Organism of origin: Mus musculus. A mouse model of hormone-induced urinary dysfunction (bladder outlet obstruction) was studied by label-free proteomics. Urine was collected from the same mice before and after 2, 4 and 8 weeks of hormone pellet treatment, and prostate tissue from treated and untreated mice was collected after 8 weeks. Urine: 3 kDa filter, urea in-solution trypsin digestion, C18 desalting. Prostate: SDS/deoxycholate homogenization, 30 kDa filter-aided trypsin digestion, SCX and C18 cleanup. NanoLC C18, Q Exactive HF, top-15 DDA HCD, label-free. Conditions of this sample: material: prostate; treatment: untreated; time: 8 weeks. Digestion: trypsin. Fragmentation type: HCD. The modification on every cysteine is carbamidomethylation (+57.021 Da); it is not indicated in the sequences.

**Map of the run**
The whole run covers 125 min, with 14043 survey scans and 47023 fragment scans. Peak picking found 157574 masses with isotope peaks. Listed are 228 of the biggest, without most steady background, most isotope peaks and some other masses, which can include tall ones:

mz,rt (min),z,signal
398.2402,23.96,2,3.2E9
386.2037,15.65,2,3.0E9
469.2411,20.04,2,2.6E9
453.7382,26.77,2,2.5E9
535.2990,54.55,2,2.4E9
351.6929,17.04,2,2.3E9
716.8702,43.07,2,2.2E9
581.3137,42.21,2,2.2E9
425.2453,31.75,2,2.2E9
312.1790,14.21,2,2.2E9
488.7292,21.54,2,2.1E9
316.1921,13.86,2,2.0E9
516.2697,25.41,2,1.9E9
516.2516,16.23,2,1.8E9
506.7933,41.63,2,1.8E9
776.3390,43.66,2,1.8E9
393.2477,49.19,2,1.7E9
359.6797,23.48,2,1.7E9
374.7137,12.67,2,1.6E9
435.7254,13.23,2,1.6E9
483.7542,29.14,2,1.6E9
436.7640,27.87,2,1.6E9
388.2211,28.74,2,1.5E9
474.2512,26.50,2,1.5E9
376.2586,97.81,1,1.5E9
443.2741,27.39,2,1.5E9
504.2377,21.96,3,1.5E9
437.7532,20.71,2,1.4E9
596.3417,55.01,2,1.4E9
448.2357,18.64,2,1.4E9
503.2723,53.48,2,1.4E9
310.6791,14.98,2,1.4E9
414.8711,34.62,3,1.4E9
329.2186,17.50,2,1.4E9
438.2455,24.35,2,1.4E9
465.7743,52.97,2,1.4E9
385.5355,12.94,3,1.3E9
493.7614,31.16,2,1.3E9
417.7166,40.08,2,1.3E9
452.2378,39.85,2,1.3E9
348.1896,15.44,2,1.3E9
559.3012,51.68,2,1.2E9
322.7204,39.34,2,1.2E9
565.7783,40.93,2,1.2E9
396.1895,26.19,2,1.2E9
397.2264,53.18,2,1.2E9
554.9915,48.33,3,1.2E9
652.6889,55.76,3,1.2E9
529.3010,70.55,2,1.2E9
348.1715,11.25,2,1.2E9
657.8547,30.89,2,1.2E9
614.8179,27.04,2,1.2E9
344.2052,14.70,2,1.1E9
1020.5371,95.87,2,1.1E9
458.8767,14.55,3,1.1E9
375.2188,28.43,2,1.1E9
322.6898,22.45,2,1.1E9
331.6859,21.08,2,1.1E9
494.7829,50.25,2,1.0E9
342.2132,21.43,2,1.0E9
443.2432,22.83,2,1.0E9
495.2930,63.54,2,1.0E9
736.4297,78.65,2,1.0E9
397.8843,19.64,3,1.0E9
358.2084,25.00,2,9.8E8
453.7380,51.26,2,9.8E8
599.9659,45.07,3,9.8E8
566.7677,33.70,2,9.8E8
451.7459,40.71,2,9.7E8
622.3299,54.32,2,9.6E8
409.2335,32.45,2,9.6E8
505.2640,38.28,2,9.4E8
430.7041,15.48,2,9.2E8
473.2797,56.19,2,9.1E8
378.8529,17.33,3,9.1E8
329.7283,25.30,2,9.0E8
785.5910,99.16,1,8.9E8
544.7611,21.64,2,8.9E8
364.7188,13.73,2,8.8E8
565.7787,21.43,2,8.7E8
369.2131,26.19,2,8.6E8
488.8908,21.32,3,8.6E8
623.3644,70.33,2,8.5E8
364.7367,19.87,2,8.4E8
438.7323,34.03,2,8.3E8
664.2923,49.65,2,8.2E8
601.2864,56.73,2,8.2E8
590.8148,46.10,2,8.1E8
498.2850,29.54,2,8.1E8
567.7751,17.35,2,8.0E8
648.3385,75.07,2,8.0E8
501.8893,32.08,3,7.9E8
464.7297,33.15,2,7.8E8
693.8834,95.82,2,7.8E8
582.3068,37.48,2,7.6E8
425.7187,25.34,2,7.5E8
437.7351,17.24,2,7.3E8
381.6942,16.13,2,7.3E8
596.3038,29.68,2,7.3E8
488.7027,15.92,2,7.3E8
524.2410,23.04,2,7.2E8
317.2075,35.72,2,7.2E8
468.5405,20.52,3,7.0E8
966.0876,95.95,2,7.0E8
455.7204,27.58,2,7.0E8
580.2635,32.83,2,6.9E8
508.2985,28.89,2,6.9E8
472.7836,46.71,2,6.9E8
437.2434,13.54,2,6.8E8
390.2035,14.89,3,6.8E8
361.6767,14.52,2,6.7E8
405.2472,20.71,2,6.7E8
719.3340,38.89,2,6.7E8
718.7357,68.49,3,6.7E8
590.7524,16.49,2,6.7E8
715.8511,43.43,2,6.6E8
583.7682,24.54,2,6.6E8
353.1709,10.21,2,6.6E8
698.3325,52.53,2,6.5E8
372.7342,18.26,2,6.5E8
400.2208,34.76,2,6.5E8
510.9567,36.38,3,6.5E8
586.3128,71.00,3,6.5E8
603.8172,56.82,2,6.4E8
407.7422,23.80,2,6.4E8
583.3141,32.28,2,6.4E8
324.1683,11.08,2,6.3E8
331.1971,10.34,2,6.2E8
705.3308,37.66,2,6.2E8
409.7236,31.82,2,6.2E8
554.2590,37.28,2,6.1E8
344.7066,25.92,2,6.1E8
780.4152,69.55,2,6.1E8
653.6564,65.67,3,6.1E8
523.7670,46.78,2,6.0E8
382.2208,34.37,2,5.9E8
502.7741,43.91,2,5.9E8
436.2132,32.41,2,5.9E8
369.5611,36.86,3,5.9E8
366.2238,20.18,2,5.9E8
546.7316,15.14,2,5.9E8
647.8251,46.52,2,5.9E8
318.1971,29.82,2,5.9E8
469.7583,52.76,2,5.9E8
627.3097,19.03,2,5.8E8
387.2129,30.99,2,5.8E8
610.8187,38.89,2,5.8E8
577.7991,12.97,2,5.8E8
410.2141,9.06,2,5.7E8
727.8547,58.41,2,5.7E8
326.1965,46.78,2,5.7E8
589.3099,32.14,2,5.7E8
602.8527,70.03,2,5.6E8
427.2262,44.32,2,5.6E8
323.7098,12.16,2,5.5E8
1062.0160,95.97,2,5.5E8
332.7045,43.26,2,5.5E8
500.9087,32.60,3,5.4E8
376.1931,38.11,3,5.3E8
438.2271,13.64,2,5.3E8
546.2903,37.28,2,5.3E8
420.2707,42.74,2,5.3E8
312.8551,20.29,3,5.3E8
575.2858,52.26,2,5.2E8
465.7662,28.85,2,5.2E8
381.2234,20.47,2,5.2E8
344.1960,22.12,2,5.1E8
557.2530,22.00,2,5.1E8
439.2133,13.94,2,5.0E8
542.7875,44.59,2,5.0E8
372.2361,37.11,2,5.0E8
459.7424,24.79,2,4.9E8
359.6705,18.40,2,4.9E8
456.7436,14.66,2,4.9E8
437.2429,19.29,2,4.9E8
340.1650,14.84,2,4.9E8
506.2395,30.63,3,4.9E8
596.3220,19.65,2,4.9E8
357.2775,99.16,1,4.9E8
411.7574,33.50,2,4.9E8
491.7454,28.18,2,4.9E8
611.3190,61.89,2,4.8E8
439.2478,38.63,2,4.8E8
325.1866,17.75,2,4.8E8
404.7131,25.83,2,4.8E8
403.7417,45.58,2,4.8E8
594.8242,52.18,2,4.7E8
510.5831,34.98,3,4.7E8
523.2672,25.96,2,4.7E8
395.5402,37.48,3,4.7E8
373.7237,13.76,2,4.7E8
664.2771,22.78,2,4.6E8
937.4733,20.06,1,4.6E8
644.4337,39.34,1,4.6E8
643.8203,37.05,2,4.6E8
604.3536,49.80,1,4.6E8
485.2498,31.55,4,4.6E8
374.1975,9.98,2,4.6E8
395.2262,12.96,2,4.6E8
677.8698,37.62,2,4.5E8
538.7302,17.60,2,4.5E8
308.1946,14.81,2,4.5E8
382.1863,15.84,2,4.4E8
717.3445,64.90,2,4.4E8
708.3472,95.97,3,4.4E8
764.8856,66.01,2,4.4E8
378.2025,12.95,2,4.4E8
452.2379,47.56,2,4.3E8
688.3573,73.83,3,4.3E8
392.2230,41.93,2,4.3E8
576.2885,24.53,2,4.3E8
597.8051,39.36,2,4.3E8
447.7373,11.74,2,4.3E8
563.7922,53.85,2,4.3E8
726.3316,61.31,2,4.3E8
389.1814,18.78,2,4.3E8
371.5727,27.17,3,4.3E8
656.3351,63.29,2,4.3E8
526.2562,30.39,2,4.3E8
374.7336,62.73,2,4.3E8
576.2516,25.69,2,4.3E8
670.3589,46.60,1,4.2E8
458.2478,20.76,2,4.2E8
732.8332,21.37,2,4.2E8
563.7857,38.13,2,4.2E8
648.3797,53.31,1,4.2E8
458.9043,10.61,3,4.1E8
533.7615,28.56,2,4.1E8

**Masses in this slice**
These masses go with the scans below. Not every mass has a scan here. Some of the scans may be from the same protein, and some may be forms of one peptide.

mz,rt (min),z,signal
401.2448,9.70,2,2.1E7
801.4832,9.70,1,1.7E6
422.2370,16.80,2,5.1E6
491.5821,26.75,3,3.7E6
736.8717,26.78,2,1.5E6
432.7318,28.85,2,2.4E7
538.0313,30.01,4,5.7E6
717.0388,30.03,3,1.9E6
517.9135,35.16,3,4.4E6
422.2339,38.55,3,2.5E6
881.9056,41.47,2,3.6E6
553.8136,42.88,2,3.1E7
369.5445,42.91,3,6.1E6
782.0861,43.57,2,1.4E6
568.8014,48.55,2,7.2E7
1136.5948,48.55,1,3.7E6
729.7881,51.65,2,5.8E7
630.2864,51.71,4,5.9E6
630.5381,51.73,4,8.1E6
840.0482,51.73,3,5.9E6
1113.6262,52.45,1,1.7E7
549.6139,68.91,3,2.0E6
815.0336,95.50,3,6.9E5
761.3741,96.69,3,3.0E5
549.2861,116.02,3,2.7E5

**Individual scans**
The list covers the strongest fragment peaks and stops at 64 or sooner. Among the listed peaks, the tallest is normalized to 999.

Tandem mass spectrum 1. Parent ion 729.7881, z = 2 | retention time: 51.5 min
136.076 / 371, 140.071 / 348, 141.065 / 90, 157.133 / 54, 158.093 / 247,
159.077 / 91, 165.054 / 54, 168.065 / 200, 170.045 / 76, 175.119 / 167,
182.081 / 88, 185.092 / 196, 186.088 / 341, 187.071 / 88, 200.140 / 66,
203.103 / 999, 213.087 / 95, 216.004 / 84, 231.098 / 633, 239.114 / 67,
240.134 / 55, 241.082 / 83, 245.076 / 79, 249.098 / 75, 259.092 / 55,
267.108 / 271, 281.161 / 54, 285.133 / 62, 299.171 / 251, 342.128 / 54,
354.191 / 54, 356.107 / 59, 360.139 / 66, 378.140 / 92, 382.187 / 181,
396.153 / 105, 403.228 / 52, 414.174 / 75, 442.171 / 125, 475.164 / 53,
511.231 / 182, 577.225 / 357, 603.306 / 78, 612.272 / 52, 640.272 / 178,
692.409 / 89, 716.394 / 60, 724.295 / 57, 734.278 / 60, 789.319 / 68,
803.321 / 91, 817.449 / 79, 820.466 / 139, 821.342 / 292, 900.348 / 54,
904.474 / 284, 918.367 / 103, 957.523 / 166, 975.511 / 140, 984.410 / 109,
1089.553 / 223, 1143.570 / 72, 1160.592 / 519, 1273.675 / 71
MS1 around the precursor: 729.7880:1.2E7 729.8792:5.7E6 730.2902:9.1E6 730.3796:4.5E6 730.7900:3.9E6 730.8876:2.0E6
Match: TEEDYPFHEEY - confident
From: Aldo-keto reductase family 1 member B7 (Akr1b7, P21300)
Peak assignments: y1 182.08; y4 577.23; y5 724.30; y6 821.34; y7 984.41; b2 231.10; b3 360.14; b4 475.16; b2-H2O 213.09; b3-H2O 342.13; a2 203.10; internal-HEE-H2O 378.14; internal-PFH 382.19; internal-HEE 396.15; internal-PFHE 511.23; internal-PFHEE 640.27; imm Y 136.08
Likely co-fragmented peptide: NAIANASTLAEVER, charge 2, m/z 729.87; its peaks: y1 175.12; b2 186.09; b3 299.17; y3 403.23; y5 603.31; y6 716.39; y8 904.47; y9 975.51; y10 1089.55; y11 1160.59; y12 1273.68

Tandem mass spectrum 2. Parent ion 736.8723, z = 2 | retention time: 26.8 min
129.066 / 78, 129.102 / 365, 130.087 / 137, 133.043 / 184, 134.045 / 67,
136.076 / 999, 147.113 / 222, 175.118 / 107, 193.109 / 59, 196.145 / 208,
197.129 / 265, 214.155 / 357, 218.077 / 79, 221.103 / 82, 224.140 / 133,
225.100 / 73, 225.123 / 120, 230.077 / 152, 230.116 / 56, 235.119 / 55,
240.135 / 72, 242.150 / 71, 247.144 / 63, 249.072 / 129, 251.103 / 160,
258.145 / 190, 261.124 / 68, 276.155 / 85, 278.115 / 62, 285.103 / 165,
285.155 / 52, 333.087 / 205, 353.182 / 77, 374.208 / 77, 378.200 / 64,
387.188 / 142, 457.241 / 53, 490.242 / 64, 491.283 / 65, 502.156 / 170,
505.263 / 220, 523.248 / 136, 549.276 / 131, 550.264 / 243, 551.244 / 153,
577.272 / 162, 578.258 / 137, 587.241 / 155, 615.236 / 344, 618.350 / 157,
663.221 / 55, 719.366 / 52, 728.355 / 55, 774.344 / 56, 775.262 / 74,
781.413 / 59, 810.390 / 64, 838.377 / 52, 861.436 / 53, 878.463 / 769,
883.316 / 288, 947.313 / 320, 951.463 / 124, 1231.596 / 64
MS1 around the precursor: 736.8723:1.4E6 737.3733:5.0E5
Match: QIESHPYLTQEK - confident
From: Aldo-keto reductase family 1 member B7 (Akr1b7, P21300)
Peak assignments: y1 147.11; y2 276.16; y4 505.26; y5 618.35; y6 781.41; y7 878.46; y10 1231.60; b2 242.15; y1-H2O 129.10; y1-NH3 130.09; y2-H2O 258.15; y3-NH3 387.19; y7-NH3 861.44; b2-H2O 224.14; b2-NH3 225.12; b3-H2O 353.18; b5-H2O 577.27; b5-NH3 578.26; b7-NH3 838.38; b8-NH3 951.46; a2 214.16; p-NH3++ 728.36; internal-SH 225.10; internal-TQ 230.12; internal-HP 235.12; internal-PY 261.12; internal-PYL 374.21; internal-YLT 378.20; imm Y 136.08

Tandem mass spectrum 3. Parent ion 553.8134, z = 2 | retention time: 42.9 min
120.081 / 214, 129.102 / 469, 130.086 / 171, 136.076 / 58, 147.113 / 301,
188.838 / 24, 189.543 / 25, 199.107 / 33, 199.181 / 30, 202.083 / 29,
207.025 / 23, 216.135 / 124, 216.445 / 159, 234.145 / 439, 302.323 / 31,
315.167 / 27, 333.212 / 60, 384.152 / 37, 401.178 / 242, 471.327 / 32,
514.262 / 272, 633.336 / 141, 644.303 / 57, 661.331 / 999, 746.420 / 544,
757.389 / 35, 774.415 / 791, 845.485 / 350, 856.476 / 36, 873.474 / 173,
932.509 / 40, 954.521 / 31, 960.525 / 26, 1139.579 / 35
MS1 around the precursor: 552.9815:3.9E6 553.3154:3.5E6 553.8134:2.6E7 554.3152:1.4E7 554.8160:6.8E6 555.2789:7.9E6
Match: REDLFIVSK - confident
From: Aldo-keto reductase family 1 member B7 (Akr1b7, P21300) (or a close relative)
Peak assignments: y1 147.11; y2 234.15; y3 333.21; b3 401.18; b4 514.26; b5 661.33; b6 774.42; y1-H2O 129.10; y1-NH3 130.09; y2-H2O 216.14; y8-H2O 932.51; b3-NH3 384.15; b5-NH3 644.30; b6-NH3 757.39; a5 633.34; a6 746.42; imm F 120.08

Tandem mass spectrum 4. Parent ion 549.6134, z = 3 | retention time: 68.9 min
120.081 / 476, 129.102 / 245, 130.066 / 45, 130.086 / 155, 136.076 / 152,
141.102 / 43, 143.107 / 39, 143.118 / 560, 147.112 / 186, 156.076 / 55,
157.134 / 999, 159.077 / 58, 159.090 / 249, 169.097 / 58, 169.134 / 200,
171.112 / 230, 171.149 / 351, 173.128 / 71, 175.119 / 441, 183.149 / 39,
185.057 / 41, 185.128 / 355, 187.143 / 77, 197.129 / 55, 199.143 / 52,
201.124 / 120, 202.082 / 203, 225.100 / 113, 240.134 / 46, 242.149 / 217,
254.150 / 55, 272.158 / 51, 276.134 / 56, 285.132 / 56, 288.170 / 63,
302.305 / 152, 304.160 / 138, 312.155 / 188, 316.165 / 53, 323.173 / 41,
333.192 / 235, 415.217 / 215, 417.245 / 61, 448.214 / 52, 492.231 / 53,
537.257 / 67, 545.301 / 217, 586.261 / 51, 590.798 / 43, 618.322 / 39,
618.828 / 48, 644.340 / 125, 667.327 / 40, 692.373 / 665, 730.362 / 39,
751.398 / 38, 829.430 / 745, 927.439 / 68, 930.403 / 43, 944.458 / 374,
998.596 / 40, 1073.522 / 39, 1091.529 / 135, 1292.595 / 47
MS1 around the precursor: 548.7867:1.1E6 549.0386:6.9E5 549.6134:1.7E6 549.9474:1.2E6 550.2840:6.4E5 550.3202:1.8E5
Match: ALGISNFN[Deamidated]HFQIER - confident
From: Aldo-keto reductase family 1 member B7 (Akr1b7, P21300)
Peak assignments: y1 175.12; y2 304.16; y3 417.25; y4 545.30; y5 692.37; y6 829.43; y6++ 415.22; y7 944.46; y8 1091.53; y10 1292.60; b2 185.13; b3 242.15; y7-NH3 927.44; y8-H2O 1073.52; y8-H2O++ 537.26; a2 157.13; internal-LG-CO 143.12; internal-LG 171.11; internal-IS-CO 173.13; internal-IS 201.12; internal-SN 202.08; internal-FQ 276.13; internal-HF 285.13; imm F 120.08

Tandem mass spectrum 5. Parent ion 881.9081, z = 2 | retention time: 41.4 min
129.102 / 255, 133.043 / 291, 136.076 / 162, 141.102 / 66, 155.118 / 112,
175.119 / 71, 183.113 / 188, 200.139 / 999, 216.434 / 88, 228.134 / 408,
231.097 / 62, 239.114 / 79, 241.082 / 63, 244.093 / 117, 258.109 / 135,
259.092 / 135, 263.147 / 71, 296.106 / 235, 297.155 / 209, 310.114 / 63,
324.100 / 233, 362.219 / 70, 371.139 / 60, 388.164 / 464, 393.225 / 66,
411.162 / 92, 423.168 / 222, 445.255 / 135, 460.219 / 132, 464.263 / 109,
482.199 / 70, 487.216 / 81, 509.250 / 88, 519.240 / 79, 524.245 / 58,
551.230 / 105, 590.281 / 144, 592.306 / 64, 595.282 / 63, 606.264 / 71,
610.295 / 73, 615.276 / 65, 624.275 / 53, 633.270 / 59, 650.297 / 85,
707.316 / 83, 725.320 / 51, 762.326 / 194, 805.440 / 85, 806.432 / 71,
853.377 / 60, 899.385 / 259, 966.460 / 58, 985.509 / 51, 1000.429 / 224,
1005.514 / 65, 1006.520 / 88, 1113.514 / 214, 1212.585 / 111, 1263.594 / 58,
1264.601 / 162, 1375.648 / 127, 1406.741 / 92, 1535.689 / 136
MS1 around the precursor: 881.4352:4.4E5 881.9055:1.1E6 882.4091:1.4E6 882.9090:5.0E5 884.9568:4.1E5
Match: NICYVITHGDAKDQE - confident
From: Myosin regulatory light chain 11 (Myl11, P97457)
Peak assignments: y4 519.24; y5 590.28; y7 762.33; y8 899.39; y9 1000.43; y10 1113.51; y11 1212.59; y12 1375.65; y13 1535.69; b2 228.13; b3 388.16; b4 551.23; b5 650.30; y2-H2O 258.11; y2-NH3 259.09; b3-NH3 371.14; b5-NH3 633.27; a2 200.14; internal-TH 239.11; internal-DQ 244.09; internal-CY-CO 296.11; internal-HGD 310.11; internal-CY 324.10; internal-THGD 411.16; internal-CYV 423.17; imm C(cam) 133.04; imm Y 136.08

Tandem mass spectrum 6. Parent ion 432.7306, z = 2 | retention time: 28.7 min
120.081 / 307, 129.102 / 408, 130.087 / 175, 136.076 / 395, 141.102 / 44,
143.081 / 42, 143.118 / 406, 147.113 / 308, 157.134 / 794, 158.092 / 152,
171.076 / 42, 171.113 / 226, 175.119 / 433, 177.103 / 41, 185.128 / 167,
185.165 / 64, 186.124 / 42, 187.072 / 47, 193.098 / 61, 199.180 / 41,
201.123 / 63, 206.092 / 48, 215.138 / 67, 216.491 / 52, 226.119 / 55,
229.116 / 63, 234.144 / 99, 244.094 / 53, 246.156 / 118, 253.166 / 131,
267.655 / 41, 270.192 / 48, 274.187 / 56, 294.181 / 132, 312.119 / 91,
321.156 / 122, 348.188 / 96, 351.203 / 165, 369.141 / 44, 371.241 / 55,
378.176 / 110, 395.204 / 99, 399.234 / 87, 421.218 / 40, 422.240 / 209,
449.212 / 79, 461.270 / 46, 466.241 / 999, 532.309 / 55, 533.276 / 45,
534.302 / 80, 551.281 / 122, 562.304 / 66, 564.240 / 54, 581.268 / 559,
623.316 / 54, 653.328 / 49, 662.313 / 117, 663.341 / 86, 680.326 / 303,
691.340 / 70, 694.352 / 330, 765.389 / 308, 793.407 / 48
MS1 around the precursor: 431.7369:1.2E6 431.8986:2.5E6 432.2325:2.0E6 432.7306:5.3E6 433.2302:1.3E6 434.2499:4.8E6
Match: VAIDAGYR - probable
From: a variant or close relative of Aldo-keto reductase family 1 member B7 (Akr1b7, P21300)
Peak assignments: y1 175.12; y3 395.20; y4 466.24; y5 581.27; y6 694.35; y7 765.39; b2 171.11; y1-NH3 158.09; y2-NH3 321.16; y3-NH3 378.18; y4-NH3 449.21; y5-NH3 564.24; a2 143.12; internal-AI-CO 157.13; internal-AI 185.13; internal-DA 187.07; internal-ID-CO 201.12; internal-ID 229.12; internal-DAG 244.09; imm Y 136.08
Likely co-fragmented peptide: LREYEAALNSK, charge 3, m/z 431.90; its peaks: y1 147.11; y2 234.14; b2 270.19; y3 348.19; b3 399.23; y4 461.27; y5 532.31; b5 691.34

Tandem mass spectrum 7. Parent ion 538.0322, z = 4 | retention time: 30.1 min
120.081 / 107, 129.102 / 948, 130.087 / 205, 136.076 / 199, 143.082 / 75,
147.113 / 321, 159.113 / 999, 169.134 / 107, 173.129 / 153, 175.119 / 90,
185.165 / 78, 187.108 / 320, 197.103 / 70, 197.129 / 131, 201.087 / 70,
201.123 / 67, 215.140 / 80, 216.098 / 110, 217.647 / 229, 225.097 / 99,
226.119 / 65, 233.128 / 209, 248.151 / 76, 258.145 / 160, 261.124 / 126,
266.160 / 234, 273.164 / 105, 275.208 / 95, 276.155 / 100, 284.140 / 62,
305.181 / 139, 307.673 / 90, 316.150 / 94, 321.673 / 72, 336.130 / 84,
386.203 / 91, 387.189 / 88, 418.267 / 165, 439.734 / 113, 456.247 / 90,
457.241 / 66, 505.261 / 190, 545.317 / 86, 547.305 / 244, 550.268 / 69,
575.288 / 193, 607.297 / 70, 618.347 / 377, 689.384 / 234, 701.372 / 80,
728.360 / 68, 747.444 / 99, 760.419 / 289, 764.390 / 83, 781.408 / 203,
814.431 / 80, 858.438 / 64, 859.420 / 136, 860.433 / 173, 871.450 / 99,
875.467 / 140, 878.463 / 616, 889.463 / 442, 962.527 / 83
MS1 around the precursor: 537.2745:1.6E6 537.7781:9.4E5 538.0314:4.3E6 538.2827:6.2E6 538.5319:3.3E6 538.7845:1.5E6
Relative to scan 2, this peptide measures about 676.37 Da heavier. Shared peaks include that scan's y1, y2, y4, y5, y6 and y7.
Match: HKPVTNQIESHPYLTQEK - probable
From: Aldo-keto reductase family 1 member B7 (Akr1b7, P21300)
Peak assignments: y1 147.11; y2 276.16; y4 505.26; y5 618.35; y6 781.41; y7 878.46; y7++ 439.73; b2 266.16; y1-H2O 129.10; y1-NH3 130.09; y2-H2O 258.15; y3-H2O 386.20; y3-NH3 387.19; y10-H2O++ 607.30; y12-NH3++ 728.36; b2-H2O 248.15; b5-H2O 545.32; b5-H2O++ 273.16; internal-TNQI 457.24; imm Y 136.08

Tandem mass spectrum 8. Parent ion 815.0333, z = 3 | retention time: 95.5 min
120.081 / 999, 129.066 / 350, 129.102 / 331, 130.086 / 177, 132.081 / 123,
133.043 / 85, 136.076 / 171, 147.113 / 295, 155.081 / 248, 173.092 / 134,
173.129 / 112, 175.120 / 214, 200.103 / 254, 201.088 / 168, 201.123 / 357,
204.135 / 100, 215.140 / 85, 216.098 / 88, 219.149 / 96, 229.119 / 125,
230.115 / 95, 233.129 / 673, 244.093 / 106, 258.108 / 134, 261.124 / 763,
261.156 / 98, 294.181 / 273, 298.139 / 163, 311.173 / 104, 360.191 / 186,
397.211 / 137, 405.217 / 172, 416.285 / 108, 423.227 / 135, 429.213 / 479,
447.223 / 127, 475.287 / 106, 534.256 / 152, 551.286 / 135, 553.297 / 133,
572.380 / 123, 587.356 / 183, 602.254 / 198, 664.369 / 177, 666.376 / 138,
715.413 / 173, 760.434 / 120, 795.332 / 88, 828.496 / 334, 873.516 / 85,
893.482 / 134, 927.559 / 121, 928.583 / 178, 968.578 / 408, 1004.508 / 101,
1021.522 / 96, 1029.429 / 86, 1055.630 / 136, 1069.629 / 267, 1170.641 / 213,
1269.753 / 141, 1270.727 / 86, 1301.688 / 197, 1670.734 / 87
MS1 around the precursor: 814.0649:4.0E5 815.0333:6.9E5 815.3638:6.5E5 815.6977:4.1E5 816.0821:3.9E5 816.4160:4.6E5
Match: AGAEGSSNVFSMFDQTQIQEFK and a sodium ion in place of a proton (+21.982 Da), position not fixed by the fragments - probable
From: Myosin regulatory light chain 11 (Myl11, P97457)
Peak assignments: y1 147.11; y2 294.18; y3 423.23; y4 551.29; y5 664.37; y7 893.48; y8 1021.52; b2 129.07; b3 200.10; b9 795.33; b11 1029.43; y1-H2O 129.10; y1-NH3 130.09; y3-H2O 405.22; y4-NH3 534.26; y8-NH3 1004.51; imm F 120.08

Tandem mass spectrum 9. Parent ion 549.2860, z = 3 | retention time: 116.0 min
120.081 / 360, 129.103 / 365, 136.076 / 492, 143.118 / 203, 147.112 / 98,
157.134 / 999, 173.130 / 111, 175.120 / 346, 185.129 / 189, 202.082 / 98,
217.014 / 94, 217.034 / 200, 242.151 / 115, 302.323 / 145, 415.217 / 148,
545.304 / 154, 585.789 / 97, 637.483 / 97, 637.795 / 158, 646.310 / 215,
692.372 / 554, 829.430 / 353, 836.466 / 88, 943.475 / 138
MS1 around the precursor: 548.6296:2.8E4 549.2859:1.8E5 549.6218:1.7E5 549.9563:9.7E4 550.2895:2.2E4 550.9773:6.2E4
Relative to scan 4, the neutral mass is about 0.98 Da lighter. Shared peaks include scan 4's b2, b3, y1, y4, y5, y6 and y6++. Shifted by that mass: that scan's y7 to 943.48.
Match: ALGISNFNHFQIER - confident
From: Aldo-keto reductase family 1 member B7 (Akr1b7, P21300)
Peak assignments: y1 175.12; y4 545.30; y5 692.37; y6 829.43; y6++ 415.22; y7 943.48; y10++ 646.31; b2 185.13; b3 242.15; y10-NH3++ 637.80; a2 157.13; internal-SN 202.08; imm F 120.08

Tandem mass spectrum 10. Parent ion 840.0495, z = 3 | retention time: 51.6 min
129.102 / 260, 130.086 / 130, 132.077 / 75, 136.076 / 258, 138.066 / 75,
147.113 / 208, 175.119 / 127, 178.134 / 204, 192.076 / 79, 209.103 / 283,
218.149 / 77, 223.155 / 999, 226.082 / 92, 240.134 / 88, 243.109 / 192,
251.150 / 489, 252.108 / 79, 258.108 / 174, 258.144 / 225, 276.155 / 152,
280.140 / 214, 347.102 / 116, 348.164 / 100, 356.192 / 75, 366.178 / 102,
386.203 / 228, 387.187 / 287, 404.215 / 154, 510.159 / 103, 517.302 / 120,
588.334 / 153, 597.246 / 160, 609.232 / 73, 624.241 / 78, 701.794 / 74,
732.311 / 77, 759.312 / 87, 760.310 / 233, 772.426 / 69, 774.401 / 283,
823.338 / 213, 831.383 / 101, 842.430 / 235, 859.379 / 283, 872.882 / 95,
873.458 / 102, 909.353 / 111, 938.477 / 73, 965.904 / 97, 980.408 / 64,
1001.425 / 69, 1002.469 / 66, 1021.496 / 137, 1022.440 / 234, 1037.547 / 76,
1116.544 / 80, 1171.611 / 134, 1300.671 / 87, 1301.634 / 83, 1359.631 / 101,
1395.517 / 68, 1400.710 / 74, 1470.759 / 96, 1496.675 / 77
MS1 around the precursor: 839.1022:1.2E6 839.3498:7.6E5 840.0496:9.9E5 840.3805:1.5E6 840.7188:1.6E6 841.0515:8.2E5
Match: HIDCAYVYHNENEVGEAIQEK - confident
From: Aldo-keto reductase family 1 member B7 (Akr1b7, P21300)
Peak assignments: y1 147.11; y2 276.16; y3 404.22; y4 517.30; y5 588.33; y7 774.40; y8 873.46; y10 1116.54; y12 1359.63; y13 1496.68; b2 251.15; b3 366.18; b5 597.25; b6 760.31; b7 859.38; b8 1022.44; b11++ 701.79; b13++ 823.34; b14++ 872.88; b16++ 965.90; b17++ 1001.43; y1-H2O 129.10; y1-NH3 130.09; y2-H2O 258.14; y3-H2O 386.20; y3-NH3 387.19; b3-H2O 348.16; a2 223.16; a6 732.31; a7 831.38; internal-HN 252.11; internal-QE 258.11; internal-DCA 347.10; imm Y 136.08

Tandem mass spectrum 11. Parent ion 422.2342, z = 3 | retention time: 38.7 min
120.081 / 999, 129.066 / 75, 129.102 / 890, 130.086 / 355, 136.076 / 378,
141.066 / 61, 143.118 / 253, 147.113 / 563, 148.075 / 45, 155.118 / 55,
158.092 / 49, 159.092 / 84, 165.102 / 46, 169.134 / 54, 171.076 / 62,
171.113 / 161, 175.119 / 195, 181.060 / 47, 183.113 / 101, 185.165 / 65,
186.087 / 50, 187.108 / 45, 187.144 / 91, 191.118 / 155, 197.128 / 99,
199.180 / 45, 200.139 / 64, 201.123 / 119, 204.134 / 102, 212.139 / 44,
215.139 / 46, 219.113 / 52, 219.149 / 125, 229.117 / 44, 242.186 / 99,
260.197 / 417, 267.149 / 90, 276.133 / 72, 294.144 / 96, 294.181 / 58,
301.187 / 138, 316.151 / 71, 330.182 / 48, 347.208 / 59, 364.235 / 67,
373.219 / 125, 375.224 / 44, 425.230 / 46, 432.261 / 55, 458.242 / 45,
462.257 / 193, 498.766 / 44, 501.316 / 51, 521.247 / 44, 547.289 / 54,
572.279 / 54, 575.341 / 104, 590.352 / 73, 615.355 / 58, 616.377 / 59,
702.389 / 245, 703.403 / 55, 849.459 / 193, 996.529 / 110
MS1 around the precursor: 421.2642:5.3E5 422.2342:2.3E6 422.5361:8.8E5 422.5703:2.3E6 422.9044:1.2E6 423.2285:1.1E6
Match: KAFQNTLSDLK - confident
From: Aldo-keto reductase family 1 member B7 (Akr1b7, P21300)
Peak assignments: y1 147.11; y2 260.20; y3 375.22; y4 462.26; y5 575.34; b2 200.14; b3 347.21; y1-H2O 129.10; y1-NH3 130.09; y2-H2O 242.19; b2-NH3 183.11; b3-NH3 330.18; b3-H2O++ 165.10; b4-NH3 458.24; b5-NH3 572.28; internal-LSD 316.15; imm F 120.08
Likely co-fragmented peptide: VAVFFSNKPTR, charge 3, m/z 422.57; its peaks: b2 171.11; y1 175.12; y3 373.22; y4 501.32; y5 615.36; y6 702.39; y7 849.46; y8 996.53

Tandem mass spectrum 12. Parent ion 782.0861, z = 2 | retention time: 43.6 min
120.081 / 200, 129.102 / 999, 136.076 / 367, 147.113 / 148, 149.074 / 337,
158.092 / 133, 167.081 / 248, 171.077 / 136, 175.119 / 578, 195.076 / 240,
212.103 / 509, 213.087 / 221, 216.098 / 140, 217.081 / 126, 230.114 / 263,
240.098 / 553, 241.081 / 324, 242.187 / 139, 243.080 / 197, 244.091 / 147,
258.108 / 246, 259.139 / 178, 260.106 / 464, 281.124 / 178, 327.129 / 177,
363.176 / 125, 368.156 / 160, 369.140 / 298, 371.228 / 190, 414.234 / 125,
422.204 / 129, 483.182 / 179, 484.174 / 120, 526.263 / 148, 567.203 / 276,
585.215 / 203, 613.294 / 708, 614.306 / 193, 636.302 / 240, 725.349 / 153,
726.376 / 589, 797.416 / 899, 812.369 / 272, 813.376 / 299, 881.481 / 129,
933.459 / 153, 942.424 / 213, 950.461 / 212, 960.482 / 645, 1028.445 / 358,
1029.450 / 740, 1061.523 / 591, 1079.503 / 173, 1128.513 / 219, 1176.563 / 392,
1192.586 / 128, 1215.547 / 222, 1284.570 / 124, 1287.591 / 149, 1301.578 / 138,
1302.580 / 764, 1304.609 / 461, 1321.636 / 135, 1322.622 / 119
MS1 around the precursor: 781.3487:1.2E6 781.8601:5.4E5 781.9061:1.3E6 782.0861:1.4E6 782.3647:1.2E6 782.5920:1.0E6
Match: no confident match
Some peaks fit a peptide that may have been co-isolated: QEQDTYALSSYTR, charge 2, m/z 781.36; its peaks: y1 175.12; b2 258.11; y4 526.26; y5 613.29; y6 726.38; y7 797.42; y8 960.48; y9 1061.52; y11 1304.61

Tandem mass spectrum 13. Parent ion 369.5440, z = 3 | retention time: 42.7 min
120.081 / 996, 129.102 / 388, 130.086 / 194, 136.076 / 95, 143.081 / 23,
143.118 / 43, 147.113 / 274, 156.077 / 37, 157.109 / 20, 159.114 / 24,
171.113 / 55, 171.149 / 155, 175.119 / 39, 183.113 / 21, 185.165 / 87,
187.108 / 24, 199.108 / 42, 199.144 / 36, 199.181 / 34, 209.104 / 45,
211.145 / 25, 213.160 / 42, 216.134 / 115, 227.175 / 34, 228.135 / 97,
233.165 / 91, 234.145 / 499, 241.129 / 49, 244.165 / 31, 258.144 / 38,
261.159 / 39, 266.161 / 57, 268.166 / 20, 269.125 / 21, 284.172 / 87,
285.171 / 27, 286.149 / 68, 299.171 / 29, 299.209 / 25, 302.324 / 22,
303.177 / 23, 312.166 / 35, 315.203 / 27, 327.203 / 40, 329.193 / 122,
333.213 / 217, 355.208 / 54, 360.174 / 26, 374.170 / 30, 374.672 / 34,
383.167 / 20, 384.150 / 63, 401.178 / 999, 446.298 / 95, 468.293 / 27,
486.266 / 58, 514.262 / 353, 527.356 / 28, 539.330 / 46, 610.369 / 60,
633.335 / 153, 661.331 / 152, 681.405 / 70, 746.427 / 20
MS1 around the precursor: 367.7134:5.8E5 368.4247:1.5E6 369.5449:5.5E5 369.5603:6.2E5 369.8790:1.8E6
Same neutral mass as scan 3, at another charge and at about the same time. Recurring here: that scan's b3, b4, b5, y1, y2 and y3.
Match: REDLFIVSK - confident
From: Aldo-keto reductase family 1 member B7 (Akr1b7, P21300) (or a close relative)
Peak assignments: y1 147.11; y2 234.15; y3 333.21; y4 446.30; b2 286.15; b3 401.18; b4 514.26; b5 661.33; y1-H2O 129.10; y1-NH3 130.09; y2-H2O 216.13; y3-H2O 315.20; b2-NH3 269.13; b3-H2O 383.17; b3-NH3 384.15; a4 486.27; a5 633.34; internal-VS-CO 159.11; internal-IV-CO 185.17; internal-VS 187.11; internal-IV 213.16; internal-LF-CO 233.17; internal-LF 261.16; imm F 120.08
Likely co-fragmented peptide: VVAGVAAALAHK, charge 3, m/z 369.56; its peaks: b2 199.14; y2 284.17; b4 327.20; y3 355.21; y4 468.29; y5 539.33; y6 610.37; y7 681.41

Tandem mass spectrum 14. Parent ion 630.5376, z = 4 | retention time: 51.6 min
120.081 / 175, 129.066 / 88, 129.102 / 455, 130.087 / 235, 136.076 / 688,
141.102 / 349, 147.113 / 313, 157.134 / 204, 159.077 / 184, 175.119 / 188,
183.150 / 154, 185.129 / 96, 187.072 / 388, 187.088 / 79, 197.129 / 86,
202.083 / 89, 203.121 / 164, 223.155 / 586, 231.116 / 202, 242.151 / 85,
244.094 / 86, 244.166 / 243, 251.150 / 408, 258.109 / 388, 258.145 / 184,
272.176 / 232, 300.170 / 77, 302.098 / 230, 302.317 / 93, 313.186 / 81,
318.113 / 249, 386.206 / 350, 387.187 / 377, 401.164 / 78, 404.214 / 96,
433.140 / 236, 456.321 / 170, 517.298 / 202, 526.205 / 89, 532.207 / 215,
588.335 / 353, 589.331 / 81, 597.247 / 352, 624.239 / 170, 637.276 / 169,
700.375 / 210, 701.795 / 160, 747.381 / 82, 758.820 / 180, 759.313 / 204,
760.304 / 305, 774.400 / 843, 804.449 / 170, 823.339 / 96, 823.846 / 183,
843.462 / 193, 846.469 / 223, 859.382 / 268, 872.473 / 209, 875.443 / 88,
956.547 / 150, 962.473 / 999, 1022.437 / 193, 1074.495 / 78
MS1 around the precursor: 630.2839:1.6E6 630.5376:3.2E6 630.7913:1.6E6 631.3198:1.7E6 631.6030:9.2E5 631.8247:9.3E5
Match: HIDCAYVYHNENEVGEAIQEK via the M+1 peak - confident
From: Aldo-keto reductase family 1 member B7 (Akr1b7, P21300)
Peak assignments: y1 147.11; y3 404.21; y4 517.30; y5 588.34; y7 774.40; b2 251.15; b4 526.21; b5 597.25; b6 760.30; b7 859.38; b8 1022.44; b10++ 637.28; b11++ 701.80; b12++ 758.82; b13++ 823.34; y1-H2O 129.10; y1-NH3 130.09; y2-H2O 258.15; y3-H2O 386.21; y3-NH3 387.19; a2 223.16; internal-AI-CO 157.13; internal-GE-CO 159.08; internal-AI 185.13; internal-GE 187.07; internal-IQ 242.15; internal-NE 244.09; internal-QE 258.11; internal-AIQ 313.19; imm Y 136.08; b13++ isotope 823.85

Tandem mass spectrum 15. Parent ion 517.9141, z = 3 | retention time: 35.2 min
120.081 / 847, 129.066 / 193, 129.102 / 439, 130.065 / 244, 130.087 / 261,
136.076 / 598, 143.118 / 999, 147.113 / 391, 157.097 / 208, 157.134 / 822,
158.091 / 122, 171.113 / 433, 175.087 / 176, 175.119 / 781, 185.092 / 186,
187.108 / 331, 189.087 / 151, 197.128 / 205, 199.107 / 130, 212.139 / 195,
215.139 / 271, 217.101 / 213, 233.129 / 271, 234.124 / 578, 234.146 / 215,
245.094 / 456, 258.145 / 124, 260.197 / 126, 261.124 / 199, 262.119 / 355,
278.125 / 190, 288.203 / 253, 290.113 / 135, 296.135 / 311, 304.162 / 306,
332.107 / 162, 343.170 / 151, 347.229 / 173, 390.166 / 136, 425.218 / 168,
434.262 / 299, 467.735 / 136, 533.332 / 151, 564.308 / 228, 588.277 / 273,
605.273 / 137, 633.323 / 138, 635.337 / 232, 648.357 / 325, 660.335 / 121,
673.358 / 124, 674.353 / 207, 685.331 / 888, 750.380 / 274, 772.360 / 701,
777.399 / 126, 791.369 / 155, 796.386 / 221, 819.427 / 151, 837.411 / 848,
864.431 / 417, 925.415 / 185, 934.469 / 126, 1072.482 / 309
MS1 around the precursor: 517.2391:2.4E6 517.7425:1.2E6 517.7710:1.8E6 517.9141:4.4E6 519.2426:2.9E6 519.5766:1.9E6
Match: AISAHFDDSSSSSLK - confident
From: Core histone macro-H2A.2 (Macroh2a2, Q8CCK0)
Peak assignments: y1 147.11; y2 260.20; y3 347.23; y4 434.26; y9 925.42; y10 1072.48; y11++ 605.27; y1-H2O 129.10; y1-NH3 130.09; a2 157.13; imm F 120.08

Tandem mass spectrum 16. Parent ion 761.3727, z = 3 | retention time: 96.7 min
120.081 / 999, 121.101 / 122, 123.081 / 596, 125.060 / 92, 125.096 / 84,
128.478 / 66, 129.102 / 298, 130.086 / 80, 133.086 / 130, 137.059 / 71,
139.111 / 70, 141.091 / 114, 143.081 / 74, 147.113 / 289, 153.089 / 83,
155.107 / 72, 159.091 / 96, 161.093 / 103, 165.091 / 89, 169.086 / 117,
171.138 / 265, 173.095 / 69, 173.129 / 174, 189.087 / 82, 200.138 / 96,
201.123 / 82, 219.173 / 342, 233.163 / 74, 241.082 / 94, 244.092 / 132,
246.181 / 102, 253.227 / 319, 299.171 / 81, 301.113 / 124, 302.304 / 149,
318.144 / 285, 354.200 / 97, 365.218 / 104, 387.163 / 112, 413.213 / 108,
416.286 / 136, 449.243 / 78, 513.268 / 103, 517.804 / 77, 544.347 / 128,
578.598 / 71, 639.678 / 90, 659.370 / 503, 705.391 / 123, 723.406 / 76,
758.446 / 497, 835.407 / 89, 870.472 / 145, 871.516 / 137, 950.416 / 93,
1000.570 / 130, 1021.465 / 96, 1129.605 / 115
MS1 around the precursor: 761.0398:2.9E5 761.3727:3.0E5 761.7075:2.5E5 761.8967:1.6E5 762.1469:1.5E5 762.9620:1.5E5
Match: STFLDAWEAMEELVDQGLVK via the M+1 peak - confident
From: Aldo-keto reductase family 1 member B7 (Akr1b7, P21300)
Peak assignments: y1 147.11; y2 246.18; y4 416.29; y5 544.35; y6 659.37; y7 758.45; y8 871.52; y9 1000.57; y10 1129.61; b2 189.09; b4 449.24; b8 950.42; b9 1021.47; y1-H2O 129.10; y1-NH3 130.09; b3-H2O 318.14; a2 161.09; internal-DQ 244.09; internal-QGL 299.17; internal-DQG 301.11; internal-AWE 387.16; imm F 120.08; imm W 159.09

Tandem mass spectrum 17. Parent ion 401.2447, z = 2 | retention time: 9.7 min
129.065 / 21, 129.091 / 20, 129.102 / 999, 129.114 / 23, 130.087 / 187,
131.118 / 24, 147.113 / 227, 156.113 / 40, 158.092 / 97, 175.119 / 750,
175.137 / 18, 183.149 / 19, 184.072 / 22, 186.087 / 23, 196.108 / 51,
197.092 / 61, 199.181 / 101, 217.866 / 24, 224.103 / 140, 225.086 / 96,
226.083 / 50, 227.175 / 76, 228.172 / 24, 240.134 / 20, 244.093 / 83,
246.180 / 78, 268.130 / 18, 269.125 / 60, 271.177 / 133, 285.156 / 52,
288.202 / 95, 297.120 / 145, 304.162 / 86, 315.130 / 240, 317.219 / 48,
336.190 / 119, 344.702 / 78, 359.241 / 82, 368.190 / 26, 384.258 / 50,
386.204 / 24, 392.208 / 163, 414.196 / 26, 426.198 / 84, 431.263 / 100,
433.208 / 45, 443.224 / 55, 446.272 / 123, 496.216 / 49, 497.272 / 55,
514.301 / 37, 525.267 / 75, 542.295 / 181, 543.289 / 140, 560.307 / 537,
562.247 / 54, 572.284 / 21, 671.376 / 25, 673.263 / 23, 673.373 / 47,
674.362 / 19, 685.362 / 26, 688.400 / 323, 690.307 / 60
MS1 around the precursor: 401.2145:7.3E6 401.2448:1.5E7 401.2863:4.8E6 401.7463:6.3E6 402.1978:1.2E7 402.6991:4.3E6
Match: IKENAVK - confident
From: Aldo-keto reductase family 1 member B7 (Akr1b7, P21300)
Peak assignments: y1 147.11; y2 246.18; y3 317.22; y4 431.26; y5 560.31; y6 688.40; y6++ 344.70; y1-H2O 129.10; y1-NH3 130.09; y2-H2O 228.17; y5-H2O 542.30; y6-NH3 671.38; y6-NH3++ 336.19; internal-NAV 285.16; internal-ENA-H2O 297.12; internal-ENA 315.13; internal-ENAV 414.20; internal-KENA 443.22

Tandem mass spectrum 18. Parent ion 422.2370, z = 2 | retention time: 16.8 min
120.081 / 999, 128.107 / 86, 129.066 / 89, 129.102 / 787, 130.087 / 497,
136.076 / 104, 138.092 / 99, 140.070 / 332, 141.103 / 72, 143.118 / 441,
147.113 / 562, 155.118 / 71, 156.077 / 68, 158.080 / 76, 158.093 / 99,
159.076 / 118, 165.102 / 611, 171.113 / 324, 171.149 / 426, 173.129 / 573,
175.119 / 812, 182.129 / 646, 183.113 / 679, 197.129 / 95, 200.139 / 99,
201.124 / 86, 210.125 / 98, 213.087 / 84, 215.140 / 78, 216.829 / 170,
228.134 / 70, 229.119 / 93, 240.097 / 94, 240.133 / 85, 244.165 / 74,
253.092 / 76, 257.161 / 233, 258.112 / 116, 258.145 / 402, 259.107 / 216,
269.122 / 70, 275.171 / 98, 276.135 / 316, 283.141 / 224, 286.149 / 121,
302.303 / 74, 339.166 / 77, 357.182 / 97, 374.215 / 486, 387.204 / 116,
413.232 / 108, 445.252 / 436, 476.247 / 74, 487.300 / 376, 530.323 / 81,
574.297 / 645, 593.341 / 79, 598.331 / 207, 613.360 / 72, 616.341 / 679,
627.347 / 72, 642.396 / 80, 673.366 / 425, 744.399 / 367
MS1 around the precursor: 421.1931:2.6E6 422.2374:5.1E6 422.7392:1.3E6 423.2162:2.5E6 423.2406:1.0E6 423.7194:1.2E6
Match: VAGELGAAR - probable; else QVEIAQR - unlikely
More than one peptide fits the precursor and some of the fragments.
From: Host cell factor 1 (Hcfc1, Q61191)
Peak assignments under the best match: y1 175.12; y4 374.22; y5 487.30; y6 616.34; y7 673.37; y8 744.40; b2 171.11; b3 228.13; b4 357.18; y1-NH3 158.09; b3-H2O 210.13; b4-H2O 339.17; a2 143.12; a3 200.14; p-H2O++ 413.23

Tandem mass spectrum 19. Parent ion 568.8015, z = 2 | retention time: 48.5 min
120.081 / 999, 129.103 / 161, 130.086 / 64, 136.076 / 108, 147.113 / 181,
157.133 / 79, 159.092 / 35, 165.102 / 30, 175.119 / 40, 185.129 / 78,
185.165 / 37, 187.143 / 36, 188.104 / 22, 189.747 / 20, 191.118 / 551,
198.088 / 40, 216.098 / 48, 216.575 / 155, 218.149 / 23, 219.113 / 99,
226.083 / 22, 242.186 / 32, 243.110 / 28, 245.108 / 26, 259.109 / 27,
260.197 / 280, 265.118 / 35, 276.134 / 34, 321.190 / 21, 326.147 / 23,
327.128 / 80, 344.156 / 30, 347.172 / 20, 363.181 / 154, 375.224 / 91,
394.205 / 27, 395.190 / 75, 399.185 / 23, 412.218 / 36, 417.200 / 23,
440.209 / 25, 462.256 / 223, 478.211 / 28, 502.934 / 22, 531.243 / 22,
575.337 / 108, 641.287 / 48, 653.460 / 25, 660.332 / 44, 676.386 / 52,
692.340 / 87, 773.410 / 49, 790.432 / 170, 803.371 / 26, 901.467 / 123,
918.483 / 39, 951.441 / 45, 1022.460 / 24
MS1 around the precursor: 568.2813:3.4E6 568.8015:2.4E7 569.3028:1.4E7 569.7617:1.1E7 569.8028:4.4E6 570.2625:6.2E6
Compared with scan 11, this peptide measures about 128.09 Da lighter. Recurring here: scan 11's y1, y2, y3, y4 and y5. Shifted by that mass: scan 11's b3 to 219.11 (b2 here).
Match: AFQNTLSDLK - confident
From: Aldo-keto reductase family 1 member B7 (Akr1b7, P21300)
Peak assignments: y1 147.11; y2 260.20; y3 375.22; y4 462.26; y5 575.34; y6 676.39; y7 790.43; y8 918.48; b2 219.11; b3 347.17; y1-H2O 129.10; y1-NH3 130.09; y2-H2O 242.19; y7-NH3 773.41; y8-NH3 901.47; a2 191.12; internal-NT-CO 188.10; internal-NT-H2O 198.09; internal-NT 216.10; internal-QN 243.11; internal-FQ 276.13; internal-QNT-H2O 326.15; internal-QNT 344.16; internal-TLSD 417.20; imm F 120.08

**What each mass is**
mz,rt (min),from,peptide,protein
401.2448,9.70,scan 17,IKENAVK,Akr1b7
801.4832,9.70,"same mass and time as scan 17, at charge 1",IKENAVK,Akr1b7
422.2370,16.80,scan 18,VAGELGAAR,Hcfc1
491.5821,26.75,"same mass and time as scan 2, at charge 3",QIESHPYLTQEK,Akr1b7
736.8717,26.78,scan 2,QIESHPYLTQEK,Akr1b7
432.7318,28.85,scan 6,VAIDAGYR,a variant or close relative of Akr1b7
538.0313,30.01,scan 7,HKPVTNQIESHPYLTQEK,Akr1b7
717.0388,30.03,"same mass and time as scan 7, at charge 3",HKPVTNQIESHPYLTQEK,Akr1b7
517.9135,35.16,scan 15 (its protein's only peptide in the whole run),AISAHFDDSSSSSLK,Macroh2a2 (rests on one peptide)
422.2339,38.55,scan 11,KAFQNTLSDLK,Akr1b7
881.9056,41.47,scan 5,NICYVITHGDAKDQE,Myl11
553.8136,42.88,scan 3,REDLFIVSK,Akr1b7 (or a close relative)
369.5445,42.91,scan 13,REDLFIVSK,Akr1b7 (or a close relative)
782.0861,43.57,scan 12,unknown,-
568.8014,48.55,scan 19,AFQNTLSDLK,Akr1b7
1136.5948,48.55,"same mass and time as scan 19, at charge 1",AFQNTLSDLK,Akr1b7
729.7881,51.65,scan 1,TEEDYPFHEEY,Akr1b7
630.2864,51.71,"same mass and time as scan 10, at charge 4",HIDCAYVYHNENEVGEAIQEK,Akr1b7
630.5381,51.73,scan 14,HIDCAYVYHNENEVGEAIQEK via the M+1 peak,Akr1b7
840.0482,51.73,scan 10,HIDCAYVYHNENEVGEAIQEK,Akr1b7
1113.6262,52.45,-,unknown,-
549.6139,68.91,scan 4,ALGISNFN[Deamidated]HFQIER,Akr1b7
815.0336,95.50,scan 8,AGAEGSSNVFSMFDQTQIQEFK with a sodium ion in place of a proton (+21.982 Da); the site is not settled,Myl11
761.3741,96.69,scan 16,STFLDAWEAMEELVDQGLVK via the M+1 peak,Akr1b7
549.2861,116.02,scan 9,ALGISNFNHFQIER,Akr1b7

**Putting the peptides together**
- Scans 1, 2, 3, 4, 6, 7, 9, 10, 11, 13, 14, 16, 17 and 19: 11 peptides of Aldo-keto reductase family 1 member B7 (Akr1b7, P21300) or of its close relatives.
- Scans 5 and 8: 2 peptides of Myosin regulatory light chain 11 (Myl11, P97457). These scans cover residues 10-31 and 155-169 of its 169 residues.